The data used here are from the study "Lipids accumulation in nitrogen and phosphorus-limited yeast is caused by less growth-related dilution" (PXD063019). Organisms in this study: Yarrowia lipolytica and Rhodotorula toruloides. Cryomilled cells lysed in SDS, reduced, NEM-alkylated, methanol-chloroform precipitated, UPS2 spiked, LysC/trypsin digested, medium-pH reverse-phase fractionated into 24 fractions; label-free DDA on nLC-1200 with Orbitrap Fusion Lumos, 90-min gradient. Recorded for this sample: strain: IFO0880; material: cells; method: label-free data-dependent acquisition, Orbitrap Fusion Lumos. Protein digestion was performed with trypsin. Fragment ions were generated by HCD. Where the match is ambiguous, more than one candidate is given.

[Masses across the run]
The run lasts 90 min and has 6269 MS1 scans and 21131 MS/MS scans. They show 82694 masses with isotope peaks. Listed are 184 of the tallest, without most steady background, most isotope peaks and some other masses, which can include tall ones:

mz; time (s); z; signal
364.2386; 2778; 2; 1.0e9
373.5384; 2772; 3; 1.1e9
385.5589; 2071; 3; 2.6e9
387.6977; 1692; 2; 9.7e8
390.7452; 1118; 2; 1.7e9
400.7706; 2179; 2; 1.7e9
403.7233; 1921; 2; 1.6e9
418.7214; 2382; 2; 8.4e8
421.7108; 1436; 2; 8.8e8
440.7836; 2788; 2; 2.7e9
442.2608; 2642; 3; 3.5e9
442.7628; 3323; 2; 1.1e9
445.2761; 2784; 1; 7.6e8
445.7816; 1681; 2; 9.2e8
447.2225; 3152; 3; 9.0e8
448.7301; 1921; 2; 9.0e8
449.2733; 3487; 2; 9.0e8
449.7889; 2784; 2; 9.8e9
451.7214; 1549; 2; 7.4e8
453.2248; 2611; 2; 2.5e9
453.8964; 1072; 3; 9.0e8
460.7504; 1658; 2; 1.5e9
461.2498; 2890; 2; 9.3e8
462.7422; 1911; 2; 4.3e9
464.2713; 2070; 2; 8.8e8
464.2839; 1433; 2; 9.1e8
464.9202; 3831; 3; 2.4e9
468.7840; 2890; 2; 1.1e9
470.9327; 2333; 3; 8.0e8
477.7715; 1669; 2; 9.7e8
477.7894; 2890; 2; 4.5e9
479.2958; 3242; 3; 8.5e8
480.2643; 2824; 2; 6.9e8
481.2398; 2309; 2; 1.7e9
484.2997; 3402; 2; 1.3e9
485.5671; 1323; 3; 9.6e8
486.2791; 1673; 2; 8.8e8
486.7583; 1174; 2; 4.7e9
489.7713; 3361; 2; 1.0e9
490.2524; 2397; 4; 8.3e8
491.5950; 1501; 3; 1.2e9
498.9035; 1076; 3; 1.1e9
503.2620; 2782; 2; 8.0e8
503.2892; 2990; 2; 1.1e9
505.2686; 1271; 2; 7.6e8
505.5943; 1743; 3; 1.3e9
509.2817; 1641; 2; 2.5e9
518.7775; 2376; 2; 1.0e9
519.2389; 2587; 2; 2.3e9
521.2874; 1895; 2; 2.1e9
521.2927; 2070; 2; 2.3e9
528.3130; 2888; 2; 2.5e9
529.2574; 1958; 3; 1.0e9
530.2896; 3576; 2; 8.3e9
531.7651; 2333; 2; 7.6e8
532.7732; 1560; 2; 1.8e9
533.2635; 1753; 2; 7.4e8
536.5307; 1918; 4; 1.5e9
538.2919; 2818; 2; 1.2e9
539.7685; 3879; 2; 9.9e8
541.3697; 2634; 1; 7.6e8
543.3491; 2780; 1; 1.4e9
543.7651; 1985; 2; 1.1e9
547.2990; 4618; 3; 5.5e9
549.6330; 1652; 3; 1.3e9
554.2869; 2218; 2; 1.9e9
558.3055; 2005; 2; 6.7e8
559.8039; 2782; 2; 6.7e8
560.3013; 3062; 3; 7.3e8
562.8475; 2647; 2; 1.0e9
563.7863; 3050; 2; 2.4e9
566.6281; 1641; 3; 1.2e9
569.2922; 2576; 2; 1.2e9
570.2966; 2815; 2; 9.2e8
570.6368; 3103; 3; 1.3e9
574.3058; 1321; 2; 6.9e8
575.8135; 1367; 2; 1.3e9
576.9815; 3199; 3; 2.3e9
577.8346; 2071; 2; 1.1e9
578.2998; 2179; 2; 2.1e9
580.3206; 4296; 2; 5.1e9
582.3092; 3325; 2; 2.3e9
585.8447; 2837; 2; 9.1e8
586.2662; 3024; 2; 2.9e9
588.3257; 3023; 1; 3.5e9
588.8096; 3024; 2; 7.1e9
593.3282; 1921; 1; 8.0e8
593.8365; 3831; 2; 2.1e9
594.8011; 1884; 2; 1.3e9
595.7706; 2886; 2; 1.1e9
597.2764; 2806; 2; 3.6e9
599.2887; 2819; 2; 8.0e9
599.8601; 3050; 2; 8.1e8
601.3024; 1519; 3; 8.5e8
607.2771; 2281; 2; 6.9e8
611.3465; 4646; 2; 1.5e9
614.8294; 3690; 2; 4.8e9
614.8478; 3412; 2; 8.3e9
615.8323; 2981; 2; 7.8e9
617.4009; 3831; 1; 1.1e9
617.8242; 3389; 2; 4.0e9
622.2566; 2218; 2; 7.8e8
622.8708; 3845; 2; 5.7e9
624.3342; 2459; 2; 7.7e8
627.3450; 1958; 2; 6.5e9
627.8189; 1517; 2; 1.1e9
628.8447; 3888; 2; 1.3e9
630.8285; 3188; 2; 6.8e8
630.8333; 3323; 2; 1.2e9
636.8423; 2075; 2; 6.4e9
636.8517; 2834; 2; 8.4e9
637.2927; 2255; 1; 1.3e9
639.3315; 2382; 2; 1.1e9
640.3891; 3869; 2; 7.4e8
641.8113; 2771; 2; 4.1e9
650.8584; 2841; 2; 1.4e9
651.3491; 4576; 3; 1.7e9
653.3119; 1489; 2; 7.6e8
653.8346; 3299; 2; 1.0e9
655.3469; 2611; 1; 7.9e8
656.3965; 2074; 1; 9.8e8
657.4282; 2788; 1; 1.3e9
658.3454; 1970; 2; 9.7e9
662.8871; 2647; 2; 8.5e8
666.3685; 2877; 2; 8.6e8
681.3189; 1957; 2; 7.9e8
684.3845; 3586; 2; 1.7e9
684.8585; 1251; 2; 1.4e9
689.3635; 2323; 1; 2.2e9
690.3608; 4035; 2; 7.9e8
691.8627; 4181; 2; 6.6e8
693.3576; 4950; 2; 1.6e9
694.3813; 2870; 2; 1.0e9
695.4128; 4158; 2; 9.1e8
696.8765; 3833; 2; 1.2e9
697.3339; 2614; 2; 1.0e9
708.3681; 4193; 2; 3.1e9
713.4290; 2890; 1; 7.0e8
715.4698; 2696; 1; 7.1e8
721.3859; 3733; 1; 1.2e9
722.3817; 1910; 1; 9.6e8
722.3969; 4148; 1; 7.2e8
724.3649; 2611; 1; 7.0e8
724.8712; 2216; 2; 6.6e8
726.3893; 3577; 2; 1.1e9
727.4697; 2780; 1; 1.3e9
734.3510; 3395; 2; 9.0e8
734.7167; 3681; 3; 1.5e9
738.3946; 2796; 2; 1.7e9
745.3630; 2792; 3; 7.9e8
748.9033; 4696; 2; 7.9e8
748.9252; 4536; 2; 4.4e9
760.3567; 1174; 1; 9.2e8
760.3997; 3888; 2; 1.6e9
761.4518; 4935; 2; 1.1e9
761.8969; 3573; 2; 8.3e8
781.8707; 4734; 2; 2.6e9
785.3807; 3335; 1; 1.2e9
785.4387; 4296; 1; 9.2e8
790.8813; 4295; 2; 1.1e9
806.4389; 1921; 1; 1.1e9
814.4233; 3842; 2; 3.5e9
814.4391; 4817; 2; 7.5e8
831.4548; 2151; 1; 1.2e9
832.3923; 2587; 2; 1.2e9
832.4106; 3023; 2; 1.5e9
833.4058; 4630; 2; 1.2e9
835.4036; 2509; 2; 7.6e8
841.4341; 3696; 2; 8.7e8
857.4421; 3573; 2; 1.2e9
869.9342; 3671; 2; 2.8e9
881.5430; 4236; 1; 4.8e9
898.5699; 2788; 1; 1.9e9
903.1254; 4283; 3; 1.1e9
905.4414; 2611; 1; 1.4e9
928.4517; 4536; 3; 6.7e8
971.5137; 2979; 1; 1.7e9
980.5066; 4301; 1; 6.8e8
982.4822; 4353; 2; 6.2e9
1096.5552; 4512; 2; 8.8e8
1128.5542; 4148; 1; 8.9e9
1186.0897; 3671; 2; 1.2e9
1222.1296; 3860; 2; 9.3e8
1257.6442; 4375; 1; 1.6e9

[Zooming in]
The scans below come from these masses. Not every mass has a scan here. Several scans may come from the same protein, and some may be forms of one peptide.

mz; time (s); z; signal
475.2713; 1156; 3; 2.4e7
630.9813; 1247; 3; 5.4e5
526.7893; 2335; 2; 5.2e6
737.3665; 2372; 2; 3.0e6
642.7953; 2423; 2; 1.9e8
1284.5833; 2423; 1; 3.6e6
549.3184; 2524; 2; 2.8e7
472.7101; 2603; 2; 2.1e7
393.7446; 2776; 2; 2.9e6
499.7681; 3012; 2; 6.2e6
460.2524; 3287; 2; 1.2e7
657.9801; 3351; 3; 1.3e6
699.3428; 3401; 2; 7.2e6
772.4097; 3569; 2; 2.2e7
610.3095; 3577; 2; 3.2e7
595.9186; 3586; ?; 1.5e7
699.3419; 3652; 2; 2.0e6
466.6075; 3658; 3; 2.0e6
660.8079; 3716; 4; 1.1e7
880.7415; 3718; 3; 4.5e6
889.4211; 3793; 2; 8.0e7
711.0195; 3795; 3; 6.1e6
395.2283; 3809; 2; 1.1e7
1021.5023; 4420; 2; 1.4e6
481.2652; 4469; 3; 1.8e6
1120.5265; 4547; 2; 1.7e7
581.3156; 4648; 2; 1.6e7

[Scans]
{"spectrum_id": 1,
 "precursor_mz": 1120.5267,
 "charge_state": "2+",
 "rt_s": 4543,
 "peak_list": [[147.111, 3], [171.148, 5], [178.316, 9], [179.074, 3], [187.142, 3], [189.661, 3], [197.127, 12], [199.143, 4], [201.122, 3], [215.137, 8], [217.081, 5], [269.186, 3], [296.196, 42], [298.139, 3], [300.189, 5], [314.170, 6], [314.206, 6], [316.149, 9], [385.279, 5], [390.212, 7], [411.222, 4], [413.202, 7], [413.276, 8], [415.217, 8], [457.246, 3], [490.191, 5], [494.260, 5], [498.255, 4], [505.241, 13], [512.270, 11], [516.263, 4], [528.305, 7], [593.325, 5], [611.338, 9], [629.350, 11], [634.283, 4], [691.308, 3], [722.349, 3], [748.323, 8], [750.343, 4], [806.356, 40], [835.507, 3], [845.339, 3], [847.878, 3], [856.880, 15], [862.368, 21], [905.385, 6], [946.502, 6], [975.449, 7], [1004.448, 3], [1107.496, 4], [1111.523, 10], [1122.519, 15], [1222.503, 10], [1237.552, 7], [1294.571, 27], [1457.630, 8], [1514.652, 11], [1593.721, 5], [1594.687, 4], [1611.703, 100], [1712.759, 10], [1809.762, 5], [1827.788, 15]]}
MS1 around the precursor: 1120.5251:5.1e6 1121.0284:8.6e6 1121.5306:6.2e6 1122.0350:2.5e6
Interpreted peaks:
- 147.111: y1
- 390.212: y3
- 505.241: y4
- 634.283: y5
- 748.323: y6
- 862.368: y7
- 975.449: y8
- 1122.519: y9
- 1237.552: y10
- 1294.571: y11
- 1457.630: y12
- 1514.652: y13
- 1611.703: y14
- 806.356: y14(2+)
- 1712.759: y15
- 856.880: y15(2+)
- 1827.788: y16
- 215.137: b2
- 314.206: b3
- 413.276: b4
- 528.305: b5
- 629.350: b6
- 845.339: y7-17
- 1594.687: y14-17
- 847.878: y15-18(2+)
- 1809.762: y16-18
- 905.385: y16-18(2+)
- 1004.448: y18-18(2+)
- 197.127: b2-18
- 296.196: b3-18
- 611.338: b6-18
- 187.142: a2
- 385.279: a4
- 1111.523: parent-18(2+)
- 171.148: internal VV-28
- 199.143: internal VV
- 201.122: internal TV
- 217.081: internal DT
- 298.139: internal VDT-18
- 300.189: internal TVV
- 314.170: internal VVD
- 316.149: internal VDT
- 413.202: internal VDTP
- 415.217: internal TVVD
- 490.191: internal PGYGD
Putative IDs:
- LTVVDTPGYGDFINNEDGWK (prob. 0.99)
From: BY PROTMAP: gi|472586028|gb|EMS23570.1| septin AspB [Rhodosporidium toruloides NP11] gi|647395569|emb|CDR37087.1| RHTO0S02e10594g1_1 [Rhodosporidium toruloides] (FGENESH: predicted gene_1.117, A0A0K3CAT7)

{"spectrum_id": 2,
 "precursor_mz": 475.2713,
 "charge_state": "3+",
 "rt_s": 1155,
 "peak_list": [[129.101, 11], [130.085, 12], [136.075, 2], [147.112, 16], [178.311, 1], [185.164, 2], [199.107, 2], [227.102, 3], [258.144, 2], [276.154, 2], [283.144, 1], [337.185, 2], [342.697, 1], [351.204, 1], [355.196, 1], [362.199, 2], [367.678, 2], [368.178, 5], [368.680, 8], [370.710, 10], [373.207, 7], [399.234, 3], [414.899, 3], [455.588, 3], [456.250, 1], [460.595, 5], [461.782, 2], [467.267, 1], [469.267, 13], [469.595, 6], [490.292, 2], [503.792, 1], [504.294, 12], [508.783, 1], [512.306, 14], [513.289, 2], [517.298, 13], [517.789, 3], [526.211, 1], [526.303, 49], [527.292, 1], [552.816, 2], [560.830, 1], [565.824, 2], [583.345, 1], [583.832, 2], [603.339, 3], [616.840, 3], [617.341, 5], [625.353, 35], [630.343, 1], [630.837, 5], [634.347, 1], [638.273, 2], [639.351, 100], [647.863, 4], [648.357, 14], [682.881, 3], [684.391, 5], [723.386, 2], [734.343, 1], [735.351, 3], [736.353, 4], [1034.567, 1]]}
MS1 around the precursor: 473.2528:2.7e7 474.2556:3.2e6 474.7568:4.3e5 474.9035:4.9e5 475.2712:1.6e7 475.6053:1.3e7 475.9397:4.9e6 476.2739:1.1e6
Interpreted peaks:
- 147.112: y1
- 276.154: y2
- 373.207: y3
- 684.391: y6
- 342.697: y6(2+)
- 513.289: y9(2+)
- 634.347: y11(2+)
- 399.234: b3
- 527.292: b4
- 370.710: b6(2+)
- 526.303: b9(2+)
- 639.351: b11(2+)
- 129.101: y1-18
- 130.085: y1-17
- 258.144: y2-18
- 355.196: y3-18
- 723.386: b6-17
- 362.199: b6-17(2+)
- 467.267: b8-17(2+)
- 1034.567: b9-17
- 517.298: b9-18(2+)
- 517.789: b9-17(2+)
- 565.824: b10-18(2+)
- 630.343: b11-18(2+)
- 630.837: b11-17(2+)
- 469.267: parent-18(3+)
- 469.595: parent-17(3+)
- 199.107: internal TP
- 227.102: internal PE
Putative IDs:
- RLEQGRPLTPEK (prob. 0.99)
From: BY PROTMAP: gi|472586028|gb|EMS23570.1| septin AspB [Rhodosporidium toruloides NP11] gi|647395569|emb|CDR37087.1| RHTO0S02e10594g1_1 [Rhodosporidium toruloides] (FGENESH: predicted gene_1.117, A0A0K3CAT7)

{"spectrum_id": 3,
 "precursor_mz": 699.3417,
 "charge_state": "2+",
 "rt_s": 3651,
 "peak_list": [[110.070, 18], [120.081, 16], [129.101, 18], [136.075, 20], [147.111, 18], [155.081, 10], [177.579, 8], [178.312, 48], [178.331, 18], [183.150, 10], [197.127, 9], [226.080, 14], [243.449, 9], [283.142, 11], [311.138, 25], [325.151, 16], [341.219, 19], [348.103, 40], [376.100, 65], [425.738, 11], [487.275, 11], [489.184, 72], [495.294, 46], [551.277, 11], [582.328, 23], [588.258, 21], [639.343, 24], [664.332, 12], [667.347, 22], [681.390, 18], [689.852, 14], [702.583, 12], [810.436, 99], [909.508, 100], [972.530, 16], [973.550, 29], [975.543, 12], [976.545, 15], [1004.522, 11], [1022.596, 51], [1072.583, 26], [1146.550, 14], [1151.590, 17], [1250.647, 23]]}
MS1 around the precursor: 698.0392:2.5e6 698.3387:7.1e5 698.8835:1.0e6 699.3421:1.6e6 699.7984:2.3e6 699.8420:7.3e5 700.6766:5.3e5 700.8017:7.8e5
Interpreted peaks:
- 147.111: y1
- 341.219: y3
- 495.294: y5
- 582.328: y6
- 681.390: y7
- 810.436: y8
- 909.508: y9
- 1022.596: y10
- 1250.647: y11
- 376.100: b2
- 489.184: b3
- 588.258: b4
- 129.101: y1-18
- 348.103: a2
- 667.347: parent-64(2+)
- 155.081: internal PG
Putative IDs:
- M[+15.9949]C[+125.0477]LVEVSPGPPK (prob. 0.99)
From: NADH-ubiquinone oxidoreductase 78 kDa subunit, mitochondrial (FGENESH: predicted gene_3.235, A0A0K3CAL9)

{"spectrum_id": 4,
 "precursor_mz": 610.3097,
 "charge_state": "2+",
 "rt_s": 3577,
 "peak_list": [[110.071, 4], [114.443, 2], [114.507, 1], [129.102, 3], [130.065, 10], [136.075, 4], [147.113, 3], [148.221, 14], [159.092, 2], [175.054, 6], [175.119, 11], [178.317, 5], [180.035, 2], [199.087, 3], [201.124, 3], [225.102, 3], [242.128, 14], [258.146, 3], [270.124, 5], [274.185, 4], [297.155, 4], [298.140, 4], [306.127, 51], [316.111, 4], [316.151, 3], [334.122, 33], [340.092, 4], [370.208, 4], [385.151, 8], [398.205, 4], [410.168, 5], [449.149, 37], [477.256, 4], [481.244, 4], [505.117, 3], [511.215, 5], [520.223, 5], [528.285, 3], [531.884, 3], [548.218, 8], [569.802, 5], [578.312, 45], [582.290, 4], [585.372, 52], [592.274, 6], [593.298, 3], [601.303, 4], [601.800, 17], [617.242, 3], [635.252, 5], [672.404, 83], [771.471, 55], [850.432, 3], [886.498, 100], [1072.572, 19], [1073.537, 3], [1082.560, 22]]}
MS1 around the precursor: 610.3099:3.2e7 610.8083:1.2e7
Interpreted peaks:
- 175.119: y1
- 274.185: y2
- 585.372: y5
- 672.404: y6
- 771.471: y7
- 886.498: y8
- 1072.572: y9
- 334.122: b2
- 449.149: b3
- 548.218: b4
- 635.252: b5
- 528.285: y9-17(2+)
- 270.124: b2-64
- 316.111: b2-18
- 385.151: b3-64
- 617.242: b5-18
- 306.127: a2
- 520.223: a4
- 578.312: parent-64(2+)
- 601.303: parent-18(2+)
- 601.800: parent-17(2+)
- 159.092: immonium W
Putative IDs:
- M[+15.9949]WDVSPTLVR (prob. 0.99)
From: NADH-ubiquinone oxidoreductase 78 kDa subunit, mitochondrial (FGENESH: predicted gene_3.235, A0A0K3CAL9)

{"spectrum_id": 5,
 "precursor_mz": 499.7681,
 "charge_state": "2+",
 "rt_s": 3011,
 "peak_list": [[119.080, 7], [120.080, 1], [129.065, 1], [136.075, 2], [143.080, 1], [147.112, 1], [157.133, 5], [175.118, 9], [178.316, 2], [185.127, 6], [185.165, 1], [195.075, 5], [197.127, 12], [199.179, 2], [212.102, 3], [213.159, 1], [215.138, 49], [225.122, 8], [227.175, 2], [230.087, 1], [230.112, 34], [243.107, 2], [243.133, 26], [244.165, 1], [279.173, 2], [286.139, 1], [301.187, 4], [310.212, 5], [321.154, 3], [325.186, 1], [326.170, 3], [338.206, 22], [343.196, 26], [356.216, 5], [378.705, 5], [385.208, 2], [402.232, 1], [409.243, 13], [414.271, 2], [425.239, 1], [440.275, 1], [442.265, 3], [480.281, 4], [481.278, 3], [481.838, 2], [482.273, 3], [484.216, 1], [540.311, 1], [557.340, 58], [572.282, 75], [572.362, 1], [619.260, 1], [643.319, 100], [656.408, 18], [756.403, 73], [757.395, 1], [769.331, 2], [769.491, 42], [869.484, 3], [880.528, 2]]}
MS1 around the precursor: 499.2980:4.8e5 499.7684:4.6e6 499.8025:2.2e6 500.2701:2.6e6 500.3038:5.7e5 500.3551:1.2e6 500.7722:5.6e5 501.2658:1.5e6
Interpreted peaks:
- 175.118: y1
- 572.282: y4
- 643.319: y5
- 756.403: y6
- 378.705: y6(2+)
- 869.484: y7
- 243.133: b2
- 356.216: b3
- 321.154: y2-17
- 484.216: y3-17
- 225.122: b2-18
- 338.206: b3-18
- 409.243: b4-18
- 480.281: b5-18
- 215.138: a2
- 143.080: internal AA
- 157.133: internal LA-28
- 185.127: internal LA
- 199.179: internal LL-28
- 227.175: internal LL
- 136.075: immonium Y
Putative IDs:
- ELLAAYYR (prob. 0.90)
From: Proteophosphoglycan ppg4 (AAT19DRAFT_12934, A0A2T0AD27)

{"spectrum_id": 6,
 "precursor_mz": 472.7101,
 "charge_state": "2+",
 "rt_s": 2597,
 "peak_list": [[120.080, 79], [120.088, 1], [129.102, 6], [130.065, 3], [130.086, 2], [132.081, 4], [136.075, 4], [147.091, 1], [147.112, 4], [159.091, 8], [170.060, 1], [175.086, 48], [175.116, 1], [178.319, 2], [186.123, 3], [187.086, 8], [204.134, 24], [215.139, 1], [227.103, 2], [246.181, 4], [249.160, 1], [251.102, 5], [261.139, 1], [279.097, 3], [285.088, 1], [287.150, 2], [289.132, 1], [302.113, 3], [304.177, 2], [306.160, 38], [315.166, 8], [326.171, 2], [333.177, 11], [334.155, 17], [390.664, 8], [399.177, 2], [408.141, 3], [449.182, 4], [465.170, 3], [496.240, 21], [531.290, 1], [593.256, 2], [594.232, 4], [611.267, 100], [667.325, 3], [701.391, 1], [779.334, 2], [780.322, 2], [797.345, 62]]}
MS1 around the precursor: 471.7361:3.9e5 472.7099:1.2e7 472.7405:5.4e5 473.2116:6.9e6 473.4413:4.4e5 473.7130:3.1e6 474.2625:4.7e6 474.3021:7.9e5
Interpreted peaks:
- 147.112: y1
- 204.134: y2
- 333.177: y3
- 496.240: y4
- 611.267: y5
- 797.345: y6
- 399.177: y6(2+)
- 334.155: b2
- 449.182: b3
- 129.102: y1-18
- 130.086: y1-17
- 186.123: y2-18
- 315.166: y3-18
- 593.256: y5-18
- 779.334: y6-18
- 780.322: y6-17
- 390.664: y6-17(2+)
- 594.232: b4-18
- 306.160: a2
- 251.102: internal DY-28
- 279.097: internal DY
- 302.113: internal WD
- 408.141: internal DYE
- 120.080: immonium F
- 136.075: immonium Y
- 159.091: immonium W
Putative IDs:
- FWDYEGK (prob. 0.99)
From: Aflatoxin biosynthesis ketoreductase nor-1 (FGENESH: predicted gene_1.47, A0A0K3CAK8)

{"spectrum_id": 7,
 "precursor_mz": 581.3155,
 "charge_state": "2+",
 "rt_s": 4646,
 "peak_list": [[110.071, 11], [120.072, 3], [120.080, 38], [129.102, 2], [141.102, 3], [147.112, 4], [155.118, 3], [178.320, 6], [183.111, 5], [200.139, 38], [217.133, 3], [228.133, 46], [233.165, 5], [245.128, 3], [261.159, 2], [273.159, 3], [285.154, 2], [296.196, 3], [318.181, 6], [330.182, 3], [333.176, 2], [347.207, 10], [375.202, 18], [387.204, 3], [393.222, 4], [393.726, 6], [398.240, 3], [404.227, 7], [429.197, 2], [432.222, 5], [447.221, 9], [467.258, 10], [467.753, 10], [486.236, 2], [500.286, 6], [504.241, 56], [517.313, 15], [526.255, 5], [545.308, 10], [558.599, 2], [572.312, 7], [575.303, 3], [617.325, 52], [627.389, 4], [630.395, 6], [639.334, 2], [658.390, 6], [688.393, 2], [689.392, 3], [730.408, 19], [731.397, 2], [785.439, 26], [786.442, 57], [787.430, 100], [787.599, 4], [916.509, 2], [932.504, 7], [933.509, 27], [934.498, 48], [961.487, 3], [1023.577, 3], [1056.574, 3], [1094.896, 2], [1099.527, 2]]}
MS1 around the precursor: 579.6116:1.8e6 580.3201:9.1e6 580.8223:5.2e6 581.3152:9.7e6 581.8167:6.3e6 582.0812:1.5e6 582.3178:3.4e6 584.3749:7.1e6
Interpreted peaks:
- 147.112: y1
- 333.176: y3
- 447.221: y5
- 504.241: y6
- 617.325: y7
- 730.408: y8
- 787.430: y9
- 934.498: y10
- 467.753: y10(2+)
- 228.133: b3
- 375.202: b4
- 432.222: b5
- 545.308: b6
- 658.390: b7
- 129.102: y1-18
- 200.139: a3
- 347.207: a4
- 404.227: a5
- 517.313: a6
- 630.395: a7
- 572.312: parent-18(2+)
- 233.165: internal LF-28
- 261.159: internal LF
- 285.154: internal LGGG
- 318.181: internal GLF
- 120.080: immonium F
Putative IDs:
- GGLFGLLGGGGEK (prob. 0.99)
From: Proteophosphoglycan ppg4 (AAT19DRAFT_12934, A0A2T0AD27)

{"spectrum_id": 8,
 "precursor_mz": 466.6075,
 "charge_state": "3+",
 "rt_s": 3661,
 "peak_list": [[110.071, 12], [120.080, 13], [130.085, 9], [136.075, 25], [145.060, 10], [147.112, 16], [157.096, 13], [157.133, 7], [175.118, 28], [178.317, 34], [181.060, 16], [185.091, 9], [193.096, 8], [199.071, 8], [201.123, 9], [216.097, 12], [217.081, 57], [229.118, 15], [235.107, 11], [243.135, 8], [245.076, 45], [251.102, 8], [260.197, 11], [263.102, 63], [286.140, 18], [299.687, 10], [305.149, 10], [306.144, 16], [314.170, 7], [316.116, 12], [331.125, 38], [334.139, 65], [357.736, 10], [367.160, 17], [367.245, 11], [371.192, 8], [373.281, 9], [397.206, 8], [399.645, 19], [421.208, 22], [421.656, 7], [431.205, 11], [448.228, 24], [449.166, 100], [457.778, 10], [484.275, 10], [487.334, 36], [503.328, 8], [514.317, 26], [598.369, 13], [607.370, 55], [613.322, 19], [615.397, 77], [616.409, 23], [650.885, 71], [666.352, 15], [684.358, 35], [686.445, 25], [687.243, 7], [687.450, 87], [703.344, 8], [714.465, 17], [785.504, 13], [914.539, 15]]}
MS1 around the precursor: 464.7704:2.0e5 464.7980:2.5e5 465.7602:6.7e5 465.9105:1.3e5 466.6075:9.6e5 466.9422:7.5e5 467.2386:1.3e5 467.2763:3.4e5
Interpreted peaks:
- 147.112: y1
- 487.334: y4
- 615.397: y5
- 714.465: y6
- 357.736: y6(2+)
- 785.504: y7
- 914.539: y8
- 457.778: y8(2+)
- 514.317: y9(2+)
- 607.370: y11(2+)
- 650.885: y12(2+)
- 185.091: b2
- 371.192: b4
- 484.275: b5
- 613.322: b6
- 684.358: b7
- 130.085: y1-17
- 598.369: y5-17
- 299.687: y5-17(2+)
- 666.352: b7-18
- 157.096: a2
- 314.170: internal LEA
Putative IDs:
- PSSVLEAVQALRK (prob. 0.99)
From: NADH-ubiquinone oxidoreductase 78 kDa subunit, mitochondrial (FGENESH: predicted gene_3.235, A0A0K3CAL9)

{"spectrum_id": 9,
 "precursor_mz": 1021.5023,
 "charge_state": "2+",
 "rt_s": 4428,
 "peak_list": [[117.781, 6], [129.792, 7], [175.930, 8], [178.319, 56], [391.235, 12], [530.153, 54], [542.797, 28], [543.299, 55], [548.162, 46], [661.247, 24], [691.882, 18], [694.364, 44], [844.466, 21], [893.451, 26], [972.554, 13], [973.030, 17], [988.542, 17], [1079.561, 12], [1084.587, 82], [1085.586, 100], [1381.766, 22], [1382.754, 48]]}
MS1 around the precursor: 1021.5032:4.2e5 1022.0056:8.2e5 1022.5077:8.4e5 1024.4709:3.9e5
Interpreted peaks:
- 694.364: y6
- 1084.587: y10
- 542.797: y10(2+)
- 1381.766: y13
- 548.162: b5
- 661.247: b6
- 530.153: b5-18
- 391.235: internal PPPV
- 1085.586: y10 13C
Putative IDs:
- [+42.0106]-MDDSGLPSLPPPVPPTHSR (prob. 0.60)
- anything else (prob. 0.40)
From: Cell wall surface anchor family protein (FGENESH: predicted gene_12.136, A0A0K3CNQ7), if the peptide is right

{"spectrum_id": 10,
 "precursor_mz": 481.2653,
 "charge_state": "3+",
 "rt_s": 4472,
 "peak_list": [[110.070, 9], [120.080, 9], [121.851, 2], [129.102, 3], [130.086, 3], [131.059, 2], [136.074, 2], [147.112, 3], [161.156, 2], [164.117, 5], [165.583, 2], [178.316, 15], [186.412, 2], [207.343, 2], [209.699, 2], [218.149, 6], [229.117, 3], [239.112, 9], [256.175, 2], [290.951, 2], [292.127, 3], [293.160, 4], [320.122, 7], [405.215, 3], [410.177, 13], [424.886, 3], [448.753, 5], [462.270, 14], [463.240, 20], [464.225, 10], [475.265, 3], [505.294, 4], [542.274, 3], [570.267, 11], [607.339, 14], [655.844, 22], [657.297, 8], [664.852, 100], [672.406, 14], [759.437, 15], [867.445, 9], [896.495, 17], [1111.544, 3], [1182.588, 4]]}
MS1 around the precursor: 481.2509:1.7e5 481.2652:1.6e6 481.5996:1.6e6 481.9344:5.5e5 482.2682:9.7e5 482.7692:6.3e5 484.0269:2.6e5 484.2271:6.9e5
Interpreted peaks:
- 147.112: y1
- 218.149: y2
- 462.270: y4
- 672.406: y6
- 759.437: y7
- 896.495: y8
- 448.753: y8(2+)
- 505.294: y9(2+)
- 607.339: y11(2+)
- 664.852: y12(2+)
- 229.117: b2
- 129.102: y1-18
- 130.086: y1-17
- 655.844: y12-18(2+)
- 475.265: parent-18(3+)
- 320.122: internal N[+0.9840]GF
- 110.070: immonium H
- 120.080: immonium F
Putative IDs:
- IN[+0.9840]GFLHSPIPFAK (prob. 0.50)
- IN[+0.9840]GFLHSPLPFAK (prob. 0.50)
The sequence fits with Ile and with Leu.
From: RHTO0S13e03972g1_1 (RHTO0S_13e03972g, A0A061BGC5)

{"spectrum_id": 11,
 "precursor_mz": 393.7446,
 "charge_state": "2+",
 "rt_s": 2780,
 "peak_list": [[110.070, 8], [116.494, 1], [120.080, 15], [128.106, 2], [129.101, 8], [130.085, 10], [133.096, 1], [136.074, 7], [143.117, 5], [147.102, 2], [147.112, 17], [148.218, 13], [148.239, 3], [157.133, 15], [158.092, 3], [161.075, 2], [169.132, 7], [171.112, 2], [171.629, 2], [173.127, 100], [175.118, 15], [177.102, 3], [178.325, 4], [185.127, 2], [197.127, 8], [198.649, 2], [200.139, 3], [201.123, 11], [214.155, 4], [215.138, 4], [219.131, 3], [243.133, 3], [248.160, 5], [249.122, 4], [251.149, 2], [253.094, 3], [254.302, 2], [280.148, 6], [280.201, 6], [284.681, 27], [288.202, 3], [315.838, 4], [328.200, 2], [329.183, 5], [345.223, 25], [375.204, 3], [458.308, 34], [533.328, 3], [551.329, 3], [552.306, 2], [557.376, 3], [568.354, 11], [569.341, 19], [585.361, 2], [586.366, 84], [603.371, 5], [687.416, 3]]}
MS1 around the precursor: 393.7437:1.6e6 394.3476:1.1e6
Interpreted peaks:
- 175.118: y1
- 288.202: y2
- 345.223: y3
- 458.308: y4
- 586.366: y5
- 201.123: b2
- 329.183: b3
- 158.092: y1-17
- 328.200: y3-17
- 569.341: y5-17
- 173.127: a2
- 143.117: internal LG-28
- 171.112: internal LG
Putative IDs:
- SIQLGLR (prob. 0.75)
- anything else (prob. 0.25)
From: Glutamate decarboxylase (AAT19DRAFT_9435, A0A2T0A260), if the peptide is right

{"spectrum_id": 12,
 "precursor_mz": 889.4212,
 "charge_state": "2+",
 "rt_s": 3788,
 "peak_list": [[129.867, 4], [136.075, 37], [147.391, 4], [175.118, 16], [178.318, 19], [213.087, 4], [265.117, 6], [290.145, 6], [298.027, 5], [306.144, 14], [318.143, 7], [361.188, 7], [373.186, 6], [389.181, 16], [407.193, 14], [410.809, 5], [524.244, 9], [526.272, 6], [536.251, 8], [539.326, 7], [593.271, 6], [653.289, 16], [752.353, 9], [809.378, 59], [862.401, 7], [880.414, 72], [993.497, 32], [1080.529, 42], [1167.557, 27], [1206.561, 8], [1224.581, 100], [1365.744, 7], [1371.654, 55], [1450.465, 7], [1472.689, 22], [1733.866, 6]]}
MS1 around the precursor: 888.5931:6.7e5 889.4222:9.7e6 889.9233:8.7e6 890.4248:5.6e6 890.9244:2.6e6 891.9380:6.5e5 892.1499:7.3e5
Interpreted peaks:
- 175.118: y1
- 290.145: y2
- 361.188: y3
- 524.244: y4
- 653.289: y5
- 752.353: y6
- 809.378: y7
- 880.414: y8
- 993.497: y9
- 1080.529: y10
- 1167.557: y11
- 1224.581: y12
- 1371.654: y13
- 1472.689: y14
- 306.144: b3
- 407.193: b4
- 862.401: y8-18
- 1206.561: y12-18
- 389.181: b4-18
- 536.251: b5-18
- 593.271: b6-18
- 265.117: internal YT
- 136.075: immonium Y
Putative IDs:
- AAYTFGSSIAGVEYADR (prob. 0.99)
From: NADH-ubiquinone oxidoreductase 78 kDa subunit, mitochondrial (FGENESH: predicted gene_3.235, A0A0K3CAL9)

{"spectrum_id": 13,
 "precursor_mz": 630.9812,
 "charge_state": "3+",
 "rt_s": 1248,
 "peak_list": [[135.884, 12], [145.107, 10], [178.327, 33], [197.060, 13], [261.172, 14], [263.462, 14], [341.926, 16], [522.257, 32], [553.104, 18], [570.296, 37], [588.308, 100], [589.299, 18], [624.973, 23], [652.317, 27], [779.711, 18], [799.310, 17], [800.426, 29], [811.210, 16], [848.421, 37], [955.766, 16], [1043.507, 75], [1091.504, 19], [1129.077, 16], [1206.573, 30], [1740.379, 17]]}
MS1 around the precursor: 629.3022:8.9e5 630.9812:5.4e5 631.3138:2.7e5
Interpreted peaks:
- 800.426: y8
- 1043.507: y11
- 522.257: y11(2+)
- 1206.573: y12
- 652.317: y13(2+)
- 588.308: b6
- 848.421: b8
- 1091.504: b11
- 570.296: b6-18
- 624.973: parent-18(3+)
Putative IDs:
- RATTASPYDGATVSHASAK (prob. 0.60)
- anything else (prob. 0.40)
From: Cell wall surface anchor family protein (FGENESH: predicted gene_12.136, A0A0K3CNQ7), if the peptide is right

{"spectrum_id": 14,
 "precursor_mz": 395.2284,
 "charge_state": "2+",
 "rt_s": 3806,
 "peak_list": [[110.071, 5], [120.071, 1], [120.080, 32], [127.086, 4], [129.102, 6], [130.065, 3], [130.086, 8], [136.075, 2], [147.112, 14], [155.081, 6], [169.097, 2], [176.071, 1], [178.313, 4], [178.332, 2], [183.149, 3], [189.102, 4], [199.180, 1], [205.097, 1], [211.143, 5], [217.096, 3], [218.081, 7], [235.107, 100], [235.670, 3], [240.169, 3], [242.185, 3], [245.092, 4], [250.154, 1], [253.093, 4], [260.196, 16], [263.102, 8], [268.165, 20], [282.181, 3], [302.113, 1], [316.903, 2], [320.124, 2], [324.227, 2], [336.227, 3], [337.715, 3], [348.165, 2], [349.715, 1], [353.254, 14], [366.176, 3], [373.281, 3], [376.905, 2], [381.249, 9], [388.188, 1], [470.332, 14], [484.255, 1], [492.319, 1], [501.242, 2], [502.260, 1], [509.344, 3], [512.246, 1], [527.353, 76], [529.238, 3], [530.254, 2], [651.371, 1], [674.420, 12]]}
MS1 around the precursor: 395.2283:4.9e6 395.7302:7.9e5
Interpreted peaks:
- 147.112: y1
- 260.196: y2
- 373.281: y3
- 470.332: y4
- 235.670: y4(2+)
- 527.353: y5
- 674.420: y6
- 337.715: y6(2+)
- 263.102: b2
- 320.124: b3
- 530.254: b5
- 129.102: y1-18
- 130.086: y1-17
- 242.185: y2-18
- 245.092: b2-18
- 302.113: b3-18
- 512.246: b5-18
- 235.107: a2
- 127.086: internal GP-28
- 155.081: internal GP
- 183.149: internal PL-28
- 205.097: internal FG
- 211.143: internal PL
- 268.165: internal GPL
- 324.227: internal PLI
- 381.249: internal GPLI
- 120.080: immonium F
Putative IDs:
- N[+0.9840]FGPLIK (prob. 0.99)
From: NADH-ubiquinone oxidoreductase 78 kDa subunit, mitochondrial (FGENESH: predicted gene_3.235, A0A0K3CAL9)

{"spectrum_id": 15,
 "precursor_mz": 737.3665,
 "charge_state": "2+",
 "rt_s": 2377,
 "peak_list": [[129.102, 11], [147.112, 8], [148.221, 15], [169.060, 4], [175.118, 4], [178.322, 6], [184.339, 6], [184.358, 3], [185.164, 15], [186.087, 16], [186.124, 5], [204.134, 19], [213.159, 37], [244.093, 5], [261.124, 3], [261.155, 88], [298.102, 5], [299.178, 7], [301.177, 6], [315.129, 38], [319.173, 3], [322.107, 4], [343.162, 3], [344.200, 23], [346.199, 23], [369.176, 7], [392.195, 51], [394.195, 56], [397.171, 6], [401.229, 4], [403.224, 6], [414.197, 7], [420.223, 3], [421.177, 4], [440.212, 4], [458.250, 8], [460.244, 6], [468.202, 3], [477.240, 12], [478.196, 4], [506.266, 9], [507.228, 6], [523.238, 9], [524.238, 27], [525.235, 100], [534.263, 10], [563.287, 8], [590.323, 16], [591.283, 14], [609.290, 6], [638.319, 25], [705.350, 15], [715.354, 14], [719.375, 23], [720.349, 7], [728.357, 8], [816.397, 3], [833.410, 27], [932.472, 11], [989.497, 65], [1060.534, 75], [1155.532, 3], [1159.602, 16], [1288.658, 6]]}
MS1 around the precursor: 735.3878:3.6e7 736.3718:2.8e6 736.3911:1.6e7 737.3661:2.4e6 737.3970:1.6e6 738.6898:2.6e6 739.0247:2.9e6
Interpreted peaks:
- 175.118: y1
- 319.173: y3
- 420.223: y4
- 477.240: y5
- 590.323: y6
- 705.350: y7
- 833.410: y8
- 932.472: y9
- 989.497: y10
- 1060.534: y11
- 1159.602: y12
- 186.087: b2
- 315.129: b3
- 414.197: b4
- 169.060: b2-17
- 298.102: b3-17
- 397.171: b4-17
- 468.202: b5-17
- 728.357: parent-18(2+)
- 244.093: internal NE
- 343.162: internal NEV
Putative IDs:
- ANEVAGVQDLGTSGR (prob. 0.99)
From: NADH-ubiquinone oxidoreductase 78 kDa subunit, mitochondrial (FGENESH: predicted gene_3.235, A0A0K3CAL9)

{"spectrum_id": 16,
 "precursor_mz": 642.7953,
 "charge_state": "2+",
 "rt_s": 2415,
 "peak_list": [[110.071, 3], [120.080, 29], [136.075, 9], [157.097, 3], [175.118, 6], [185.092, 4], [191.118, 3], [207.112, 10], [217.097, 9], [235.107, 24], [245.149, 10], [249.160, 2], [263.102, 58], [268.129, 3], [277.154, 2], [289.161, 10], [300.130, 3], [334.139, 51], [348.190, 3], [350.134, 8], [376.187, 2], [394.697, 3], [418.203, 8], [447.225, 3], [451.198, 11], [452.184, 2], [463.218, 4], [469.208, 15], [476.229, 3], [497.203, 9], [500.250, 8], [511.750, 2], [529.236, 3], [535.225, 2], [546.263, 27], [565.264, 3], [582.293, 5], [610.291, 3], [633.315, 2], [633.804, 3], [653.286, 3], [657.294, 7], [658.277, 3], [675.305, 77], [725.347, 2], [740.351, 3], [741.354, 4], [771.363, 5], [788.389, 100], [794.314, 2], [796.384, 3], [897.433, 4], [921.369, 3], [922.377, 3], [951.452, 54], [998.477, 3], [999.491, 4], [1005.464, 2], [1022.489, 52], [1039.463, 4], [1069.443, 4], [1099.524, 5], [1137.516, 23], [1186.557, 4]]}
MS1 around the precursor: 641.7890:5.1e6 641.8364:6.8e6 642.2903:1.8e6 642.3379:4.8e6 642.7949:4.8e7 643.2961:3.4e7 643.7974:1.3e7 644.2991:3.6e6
Interpreted peaks:
- 175.118: y1
- 289.161: y2
- 418.203: y3
- 546.263: y4
- 675.305: y5
- 788.389: y6
- 394.697: y6(2+)
- 951.452: y7
- 476.229: y7(2+)
- 1022.489: y8
- 511.750: y8(2+)
- 1137.516: y9
- 263.102: b2
- 334.139: b3
- 497.203: b4
- 610.291: b5
- 529.236: y4-17
- 657.294: y5-18
- 658.277: y5-17
- 771.363: y6-17
- 1005.464: y8-17
- 235.107: a2
- 469.208: a4
- 582.293: a5
- 249.160: internal YL-28
- 277.154: internal YL
- 348.190: internal AYL
- 350.134: internal DAY
- 463.218: internal DAYL
- 120.080: immonium F
- 136.075: immonium Y
Putative IDs:
- FDAYLEQENR (prob. 0.99)
From: BY PROTMAP: gi|472586028|gb|EMS23570.1| septin AspB [Rhodosporidium toruloides NP11] gi|647395569|emb|CDR37087.1| RHTO0S02e10594g1_1 [Rhodosporidium toruloides] (FGENESH: predicted gene_1.117, A0A0K3CAT7)

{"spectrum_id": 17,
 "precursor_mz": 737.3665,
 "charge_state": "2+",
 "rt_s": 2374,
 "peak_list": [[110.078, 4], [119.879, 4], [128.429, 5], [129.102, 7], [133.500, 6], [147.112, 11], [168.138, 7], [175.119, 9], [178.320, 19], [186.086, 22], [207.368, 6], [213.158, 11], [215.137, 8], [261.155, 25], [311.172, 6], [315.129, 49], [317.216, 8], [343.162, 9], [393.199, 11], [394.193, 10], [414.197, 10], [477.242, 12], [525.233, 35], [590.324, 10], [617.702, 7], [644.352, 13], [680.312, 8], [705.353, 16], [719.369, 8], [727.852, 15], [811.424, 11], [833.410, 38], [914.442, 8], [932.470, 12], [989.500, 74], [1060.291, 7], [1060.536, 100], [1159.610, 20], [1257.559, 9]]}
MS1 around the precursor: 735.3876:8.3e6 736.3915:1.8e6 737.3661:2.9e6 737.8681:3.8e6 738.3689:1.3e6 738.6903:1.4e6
Same precursor as scan 15 and at about the same time. Shared peaks include scan 15's y5, y6, y7, y8, y9, y10, y11 and y12.
Interpreted peaks:
- 175.119: y1
- 477.242: y5
- 590.324: y6
- 705.353: y7
- 833.410: y8
- 932.470: y9
- 989.500: y10
- 1060.536: y11
- 1159.610: y12
- 186.086: b2
- 315.129: b3
- 414.197: b4
- 525.233: b6-17
- 343.162: internal NEV
Putative IDs:
- ANEVAGVQDLGTSGR (prob. 0.99)
From: NADH-ubiquinone oxidoreductase 78 kDa subunit, mitochondrial (FGENESH: predicted gene_3.235, A0A0K3CAL9)

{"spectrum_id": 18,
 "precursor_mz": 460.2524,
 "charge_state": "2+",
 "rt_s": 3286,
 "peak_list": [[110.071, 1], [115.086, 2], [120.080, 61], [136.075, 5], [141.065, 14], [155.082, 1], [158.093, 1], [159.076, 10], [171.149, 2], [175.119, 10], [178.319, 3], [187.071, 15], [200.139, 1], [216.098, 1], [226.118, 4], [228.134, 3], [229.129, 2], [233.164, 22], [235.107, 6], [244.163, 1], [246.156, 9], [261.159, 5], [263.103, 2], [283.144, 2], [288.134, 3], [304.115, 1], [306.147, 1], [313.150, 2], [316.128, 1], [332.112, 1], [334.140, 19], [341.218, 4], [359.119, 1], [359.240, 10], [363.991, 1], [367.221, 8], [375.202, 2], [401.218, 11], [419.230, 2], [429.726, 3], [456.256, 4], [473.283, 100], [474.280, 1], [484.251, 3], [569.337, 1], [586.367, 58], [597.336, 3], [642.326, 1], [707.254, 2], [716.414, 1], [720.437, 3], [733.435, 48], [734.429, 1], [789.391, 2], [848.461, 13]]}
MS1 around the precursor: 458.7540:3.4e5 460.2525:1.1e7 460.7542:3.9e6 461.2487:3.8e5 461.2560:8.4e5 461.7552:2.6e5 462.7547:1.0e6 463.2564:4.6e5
Interpreted peaks:
- 175.119: y1
- 246.156: y2
- 359.240: y3
- 473.283: y4
- 586.367: y5
- 733.435: y6
- 367.221: y6(2+)
- 848.461: y7
- 187.071: b2
- 334.140: b3
- 158.093: y1-17
- 229.129: y2-17
- 456.256: y4-17
- 569.337: y5-17
- 716.414: y6-17
- 316.128: b3-18
- 159.076: a2
- 306.147: a3
- 200.139: internal IN-28
- 228.134: internal IN
- 233.164: internal FI-28
- 235.107: internal DF-28
- 261.159: internal FI
- 263.103: internal DF
- 341.218: internal INL
- 375.202: internal FIN
- 120.080: immonium F
Putative IDs:
- ADFINLAR (prob. 0.99)
From: Proteophosphoglycan ppg4 (AAT19DRAFT_12934, A0A2T0AD27)

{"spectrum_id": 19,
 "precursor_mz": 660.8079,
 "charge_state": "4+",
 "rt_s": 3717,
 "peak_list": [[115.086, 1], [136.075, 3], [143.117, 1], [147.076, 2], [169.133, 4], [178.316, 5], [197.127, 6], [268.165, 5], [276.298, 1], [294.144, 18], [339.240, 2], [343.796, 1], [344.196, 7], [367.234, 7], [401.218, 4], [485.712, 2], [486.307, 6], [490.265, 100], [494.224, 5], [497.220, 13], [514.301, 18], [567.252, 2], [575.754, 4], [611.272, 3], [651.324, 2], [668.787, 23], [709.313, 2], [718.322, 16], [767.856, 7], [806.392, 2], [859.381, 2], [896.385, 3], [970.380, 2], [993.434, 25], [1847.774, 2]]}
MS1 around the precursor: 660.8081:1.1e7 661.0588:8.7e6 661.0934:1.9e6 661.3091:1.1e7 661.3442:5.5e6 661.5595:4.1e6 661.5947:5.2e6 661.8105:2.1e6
Interpreted peaks:
- 896.385: y7
- 993.434: y8
- 497.220: y8(2+)
- 859.381: b9
- 494.224: b10(2+)
- 575.754: b11(2+)
- 611.272: b12(2+)
- 668.787: b13(2+)
- 718.322: b14(2+)
- 767.856: b15(2+)
- 485.712: b10-17(2+)
- 709.313: b14-18(2+)
- 268.165: internal LPG
- 367.234: internal VLPG
- 136.075: immonium Y
Putative IDs:
- QGHHGDVGAQYADVVLPGC[+125.0477]AYTEK (prob. 0.90)
From: NADH-ubiquinone oxidoreductase 78 kDa subunit, mitochondrial (FGENESH: predicted gene_3.235, A0A0K3CAL9)

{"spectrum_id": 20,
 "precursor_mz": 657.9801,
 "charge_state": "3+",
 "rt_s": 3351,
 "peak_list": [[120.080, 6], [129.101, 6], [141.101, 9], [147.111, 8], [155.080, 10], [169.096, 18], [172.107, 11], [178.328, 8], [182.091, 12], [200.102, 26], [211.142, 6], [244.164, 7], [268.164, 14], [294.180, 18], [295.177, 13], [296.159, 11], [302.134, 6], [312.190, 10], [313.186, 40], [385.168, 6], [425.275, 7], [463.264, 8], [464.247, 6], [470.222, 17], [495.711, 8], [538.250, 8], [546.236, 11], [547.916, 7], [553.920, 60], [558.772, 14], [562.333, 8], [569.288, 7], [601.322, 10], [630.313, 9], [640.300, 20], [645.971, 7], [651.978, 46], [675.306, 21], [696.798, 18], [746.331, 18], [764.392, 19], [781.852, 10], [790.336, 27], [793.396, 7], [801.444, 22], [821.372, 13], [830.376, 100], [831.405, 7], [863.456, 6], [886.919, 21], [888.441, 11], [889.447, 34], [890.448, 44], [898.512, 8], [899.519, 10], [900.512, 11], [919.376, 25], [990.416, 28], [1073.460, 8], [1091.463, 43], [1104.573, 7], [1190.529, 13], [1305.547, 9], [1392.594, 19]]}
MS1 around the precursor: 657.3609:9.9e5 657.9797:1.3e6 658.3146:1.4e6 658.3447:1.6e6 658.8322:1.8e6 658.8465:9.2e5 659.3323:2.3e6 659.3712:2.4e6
Interpreted peaks: no ion series assigned
Putative IDs: unknown

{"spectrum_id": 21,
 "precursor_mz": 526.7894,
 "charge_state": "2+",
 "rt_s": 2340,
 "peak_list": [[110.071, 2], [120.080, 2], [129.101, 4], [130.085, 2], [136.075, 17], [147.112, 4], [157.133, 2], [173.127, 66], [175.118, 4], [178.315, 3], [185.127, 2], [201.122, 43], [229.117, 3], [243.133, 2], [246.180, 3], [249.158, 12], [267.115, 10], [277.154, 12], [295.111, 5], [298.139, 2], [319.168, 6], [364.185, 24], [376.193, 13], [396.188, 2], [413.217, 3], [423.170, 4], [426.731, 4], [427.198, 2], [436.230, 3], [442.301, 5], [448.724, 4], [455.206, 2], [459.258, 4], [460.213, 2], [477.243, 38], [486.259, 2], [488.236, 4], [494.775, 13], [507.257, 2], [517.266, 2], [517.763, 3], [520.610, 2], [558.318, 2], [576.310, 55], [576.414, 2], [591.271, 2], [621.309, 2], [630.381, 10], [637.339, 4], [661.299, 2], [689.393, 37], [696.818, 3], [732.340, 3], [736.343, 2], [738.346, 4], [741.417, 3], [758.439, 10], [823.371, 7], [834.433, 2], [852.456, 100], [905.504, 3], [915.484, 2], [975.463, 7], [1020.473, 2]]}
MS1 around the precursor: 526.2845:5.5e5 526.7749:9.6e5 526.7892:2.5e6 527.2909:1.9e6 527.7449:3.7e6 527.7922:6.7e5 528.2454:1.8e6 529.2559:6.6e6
Interpreted peaks:
- 175.118: y1
- 319.168: y3
- 376.193: y4
- 477.243: y5
- 576.310: y6
- 689.393: y7
- 852.456: y8
- 426.731: y8(2+)
- 201.122: b2
- 364.185: b3
- 460.213: y5-17
- 834.433: y8-18
- 459.258: b4-18
- 173.127: a2
- 249.158: internal YL-28
- 277.154: internal YL
- 136.075: immonium Y
Putative IDs:
- TVYLVTGGSR (prob. 0.99)
From: Aflatoxin biosynthesis ketoreductase nor-1 (FGENESH: predicted gene_1.47, A0A0K3CAK8)

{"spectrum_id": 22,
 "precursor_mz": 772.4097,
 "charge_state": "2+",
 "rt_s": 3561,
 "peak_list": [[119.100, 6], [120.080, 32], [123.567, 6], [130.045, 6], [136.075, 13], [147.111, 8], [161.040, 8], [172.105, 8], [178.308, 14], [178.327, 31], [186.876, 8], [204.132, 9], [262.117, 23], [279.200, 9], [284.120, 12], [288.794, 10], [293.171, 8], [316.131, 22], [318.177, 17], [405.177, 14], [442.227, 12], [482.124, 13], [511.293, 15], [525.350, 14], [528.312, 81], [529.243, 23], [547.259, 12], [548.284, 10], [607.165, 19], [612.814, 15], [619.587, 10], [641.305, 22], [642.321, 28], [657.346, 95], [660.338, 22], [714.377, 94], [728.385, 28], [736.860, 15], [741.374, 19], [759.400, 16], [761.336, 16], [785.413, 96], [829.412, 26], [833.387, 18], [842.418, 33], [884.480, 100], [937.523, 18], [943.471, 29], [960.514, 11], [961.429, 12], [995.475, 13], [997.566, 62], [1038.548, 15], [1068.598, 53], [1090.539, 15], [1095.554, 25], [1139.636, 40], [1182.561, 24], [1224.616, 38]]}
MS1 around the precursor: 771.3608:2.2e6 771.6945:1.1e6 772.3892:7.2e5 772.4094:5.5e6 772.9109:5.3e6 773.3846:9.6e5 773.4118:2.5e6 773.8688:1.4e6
Interpreted peaks:
- 147.111: y1
- 204.132: y2
- 318.177: y3
- 528.312: y5
- 657.346: y6
- 714.377: y7
- 785.413: y8
- 884.480: y9
- 997.566: y10
- 1068.598: y11
- 1139.636: y12
- 405.177: b4
- 547.259: b6
- 660.338: b7
- 759.400: b8
- 511.293: y5-17
- 316.131: b3-18
- 529.243: b6-18
- 642.321: b7-18
- 1095.554: b12-18
Putative IDs:
- TTMAAALVAGEPINGK (prob. 0.99)
From: Putative nucleus protein (FGENESH: predicted gene_15.81, A0A0K3CMQ2)
Looks chimeric with: VGIVRPDAETGEFTNAPAWQR [z=3] - b5 525.350, y6 728.385, y7 842.418, y8 943.471, b10 1038.548, y9 1090.539, b12 1224.616

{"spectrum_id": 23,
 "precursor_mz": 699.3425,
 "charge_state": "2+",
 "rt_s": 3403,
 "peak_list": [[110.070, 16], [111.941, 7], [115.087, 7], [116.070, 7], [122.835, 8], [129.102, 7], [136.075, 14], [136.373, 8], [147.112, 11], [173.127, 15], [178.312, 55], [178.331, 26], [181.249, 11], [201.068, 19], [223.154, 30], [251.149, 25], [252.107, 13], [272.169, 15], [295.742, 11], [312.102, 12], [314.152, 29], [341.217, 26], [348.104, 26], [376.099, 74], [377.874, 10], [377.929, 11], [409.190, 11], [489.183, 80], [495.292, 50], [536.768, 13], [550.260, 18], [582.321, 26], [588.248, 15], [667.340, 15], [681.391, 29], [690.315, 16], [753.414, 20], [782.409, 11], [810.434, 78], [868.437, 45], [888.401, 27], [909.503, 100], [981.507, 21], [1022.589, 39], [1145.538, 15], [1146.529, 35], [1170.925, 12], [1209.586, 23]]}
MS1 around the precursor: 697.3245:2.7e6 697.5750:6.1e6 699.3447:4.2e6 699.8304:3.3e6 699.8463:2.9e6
The same precursor as scan 3, but 4 min earlier. The peaks in common include that scan's y1, y3, y5, y6, y7, y8, y9 and y10.
Interpreted peaks:
- 147.112: y1
- 341.217: y3
- 495.292: y5
- 582.321: y6
- 681.391: y7
- 810.434: y8
- 909.503: y9
- 1022.589: y10
- 376.099: b2
- 489.183: b3
- 588.248: b4
- 129.102: y1-18
- 312.102: b2-64
- 348.104: a2
- 667.340: parent-64(2+)
Putative IDs:
- M[+15.9949]C[+125.0477]LVEVSPGPPK (prob. 0.99)
From: NADH-ubiquinone oxidoreductase 78 kDa subunit, mitochondrial (FGENESH: predicted gene_3.235, A0A0K3CAL9)

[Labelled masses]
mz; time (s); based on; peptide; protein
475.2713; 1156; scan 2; RLEQGRPLTPEK; BY PROTMAP: gi|472586028|gb|EMS23570.1| septin AspB [Rhodosporidium toruloides NP11] gi|647395569|emb|CDR37087.1| RHTO0S02e10594g1_1 [Rhodosporidium toruloides] (A0A0K3CAT7)
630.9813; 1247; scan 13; RATTASPYDGATVSHASAK (uncertain); Cell wall surface anchor family protein (A0A0K3CNQ7), if the peptide is right
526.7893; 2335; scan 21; TVYLVTGGSR; Aflatoxin biosynthesis ketoreductase nor-1 (A0A0K3CAK8)
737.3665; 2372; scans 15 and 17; ANEVAGVQDLGTSGR; NADH-ubiquinone oxidoreductase 78 kDa subunit, mitochondrial (A0A0K3CAL9)
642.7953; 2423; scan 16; FDAYLEQENR; BY PROTMAP: gi|472586028|gb|EMS23570.1| septin AspB [Rhodosporidium toruloides NP11] gi|647395569|emb|CDR37087.1| RHTO0S02e10594g1_1 [Rhodosporidium toruloides] (A0A0K3CAT7)
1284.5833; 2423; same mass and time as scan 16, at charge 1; FDAYLEQENR; BY PROTMAP: gi|472586028|gb|EMS23570.1| septin AspB [Rhodosporidium toruloides NP11] gi|647395569|emb|CDR37087.1| RHTO0S02e10594g1_1 [Rhodosporidium toruloides] (A0A0K3CAT7)
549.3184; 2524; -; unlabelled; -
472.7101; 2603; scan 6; FWDYEGK; Aflatoxin biosynthesis ketoreductase nor-1 (A0A0K3CAK8)
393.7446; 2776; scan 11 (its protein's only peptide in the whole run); SIQLGLR (uncertain); Glutamate decarboxylase (A0A2T0A260), if the peptide is right (rests on one peptide)
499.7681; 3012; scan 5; ELLAAYYR; Proteophosphoglycan ppg4 (A0A2T0AD27)
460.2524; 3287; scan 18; ADFINLAR; Proteophosphoglycan ppg4 (A0A2T0AD27)
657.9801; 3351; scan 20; unlabelled; -
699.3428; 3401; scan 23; M[+15.9949]C[+125.0477]LVEVSPGPPK; NADH-ubiquinone oxidoreductase 78 kDa subunit, mitochondrial (A0A0K3CAL9)
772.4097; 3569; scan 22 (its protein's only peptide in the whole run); TTMAAALVAGEPINGK; Putative nucleus protein (A0A0K3CMQ2) (rests on one peptide)
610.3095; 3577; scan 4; M[+15.9949]WDVSPTLVR; NADH-ubiquinone oxidoreductase 78 kDa subunit, mitochondrial (A0A0K3CAL9)
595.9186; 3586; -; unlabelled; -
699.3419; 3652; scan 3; M[+15.9949]C[+125.0477]LVEVSPGPPK; NADH-ubiquinone oxidoreductase 78 kDa subunit, mitochondrial (A0A0K3CAL9)
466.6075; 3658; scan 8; PSSVLEAVQALRK; NADH-ubiquinone oxidoreductase 78 kDa subunit, mitochondrial (A0A0K3CAL9)
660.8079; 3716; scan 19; QGHHGDVGAQYADVVLPGC[+125.0477]AYTEK; NADH-ubiquinone oxidoreductase 78 kDa subunit, mitochondrial (A0A0K3CAL9)
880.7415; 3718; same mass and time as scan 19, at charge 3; QGHHGDVGAQYADVVLPGC[+125.0477]AYTEK; NADH-ubiquinone oxidoreductase 78 kDa subunit, mitochondrial (A0A0K3CAL9)
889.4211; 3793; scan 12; AAYTFGSSIAGVEYADR; NADH-ubiquinone oxidoreductase 78 kDa subunit, mitochondrial (A0A0K3CAL9)
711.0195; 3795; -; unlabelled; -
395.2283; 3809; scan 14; N[+0.9840]FGPLIK; NADH-ubiquinone oxidoreductase 78 kDa subunit, mitochondrial (A0A0K3CAL9)
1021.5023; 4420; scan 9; [+42.0106]-MDDSGLPSLPPPVPPTHSR (uncertain); Cell wall surface anchor family protein (A0A0K3CNQ7), if the peptide is right
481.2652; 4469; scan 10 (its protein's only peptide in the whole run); IN[+0.9840]GFLHSPIPFAK (I or L uncertain); RHTO0S13e03972g1_1 (A0A061BGC5) (rests on one peptide)
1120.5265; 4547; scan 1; LTVVDTPGYGDFINNEDGWK; BY PROTMAP: gi|472586028|gb|EMS23570.1| septin AspB [Rhodosporidium toruloides NP11] gi|647395569|emb|CDR37087.1| RHTO0S02e10594g1_1 [Rhodosporidium toruloides] (A0A0K3CAT7)
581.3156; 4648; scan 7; GGLFGLLGGGGEK; Proteophosphoglycan ppg4 (A0A2T0AD27)

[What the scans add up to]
- Scans 1, 2 and 16: 3 peptides of BY PROTMAP: gi|472586028|gb|EMS23570.1| septin AspB [Rhodosporidium toruloides NP11] gi|647395569|emb|CDR37087.1| RHTO0S02e10594g1_1 [Rhodosporidium toruloides] (FGENESH: predicted gene_1.117, A0A0K3CAT7). These scans cover residues 107-126, 136-145 and 400-411 of its 422 residues.
- Scans 3, 4, 8, 12, 14, 15, 17, 19 and 23: 7 peptides of NADH-ubiquinone oxidoreductase 78 kDa subunit, mitochondrial (FGENESH: predicted gene_3.235, A0A0K3CAL9). These scans cover residues 105-116, 195-201, 217-231, 417-433, 600-623, 677-686 and 693-705 of its 778 residues.
- Scans 5, 7 and 18: 3 peptides of Proteophosphoglycan ppg4 (AAT19DRAFT_12934, A0A2T0AD27). These scans cover residues 358-370, 874-881 and 947-954 of its 1235 residues.
- Scans 6 and 21: 2 peptides of Aflatoxin biosynthesis ketoreductase nor-1 (FGENESH: predicted gene_1.47, A0A0K3CAK8). These scans cover residues 6-15 and 238-244 of its 248 residues.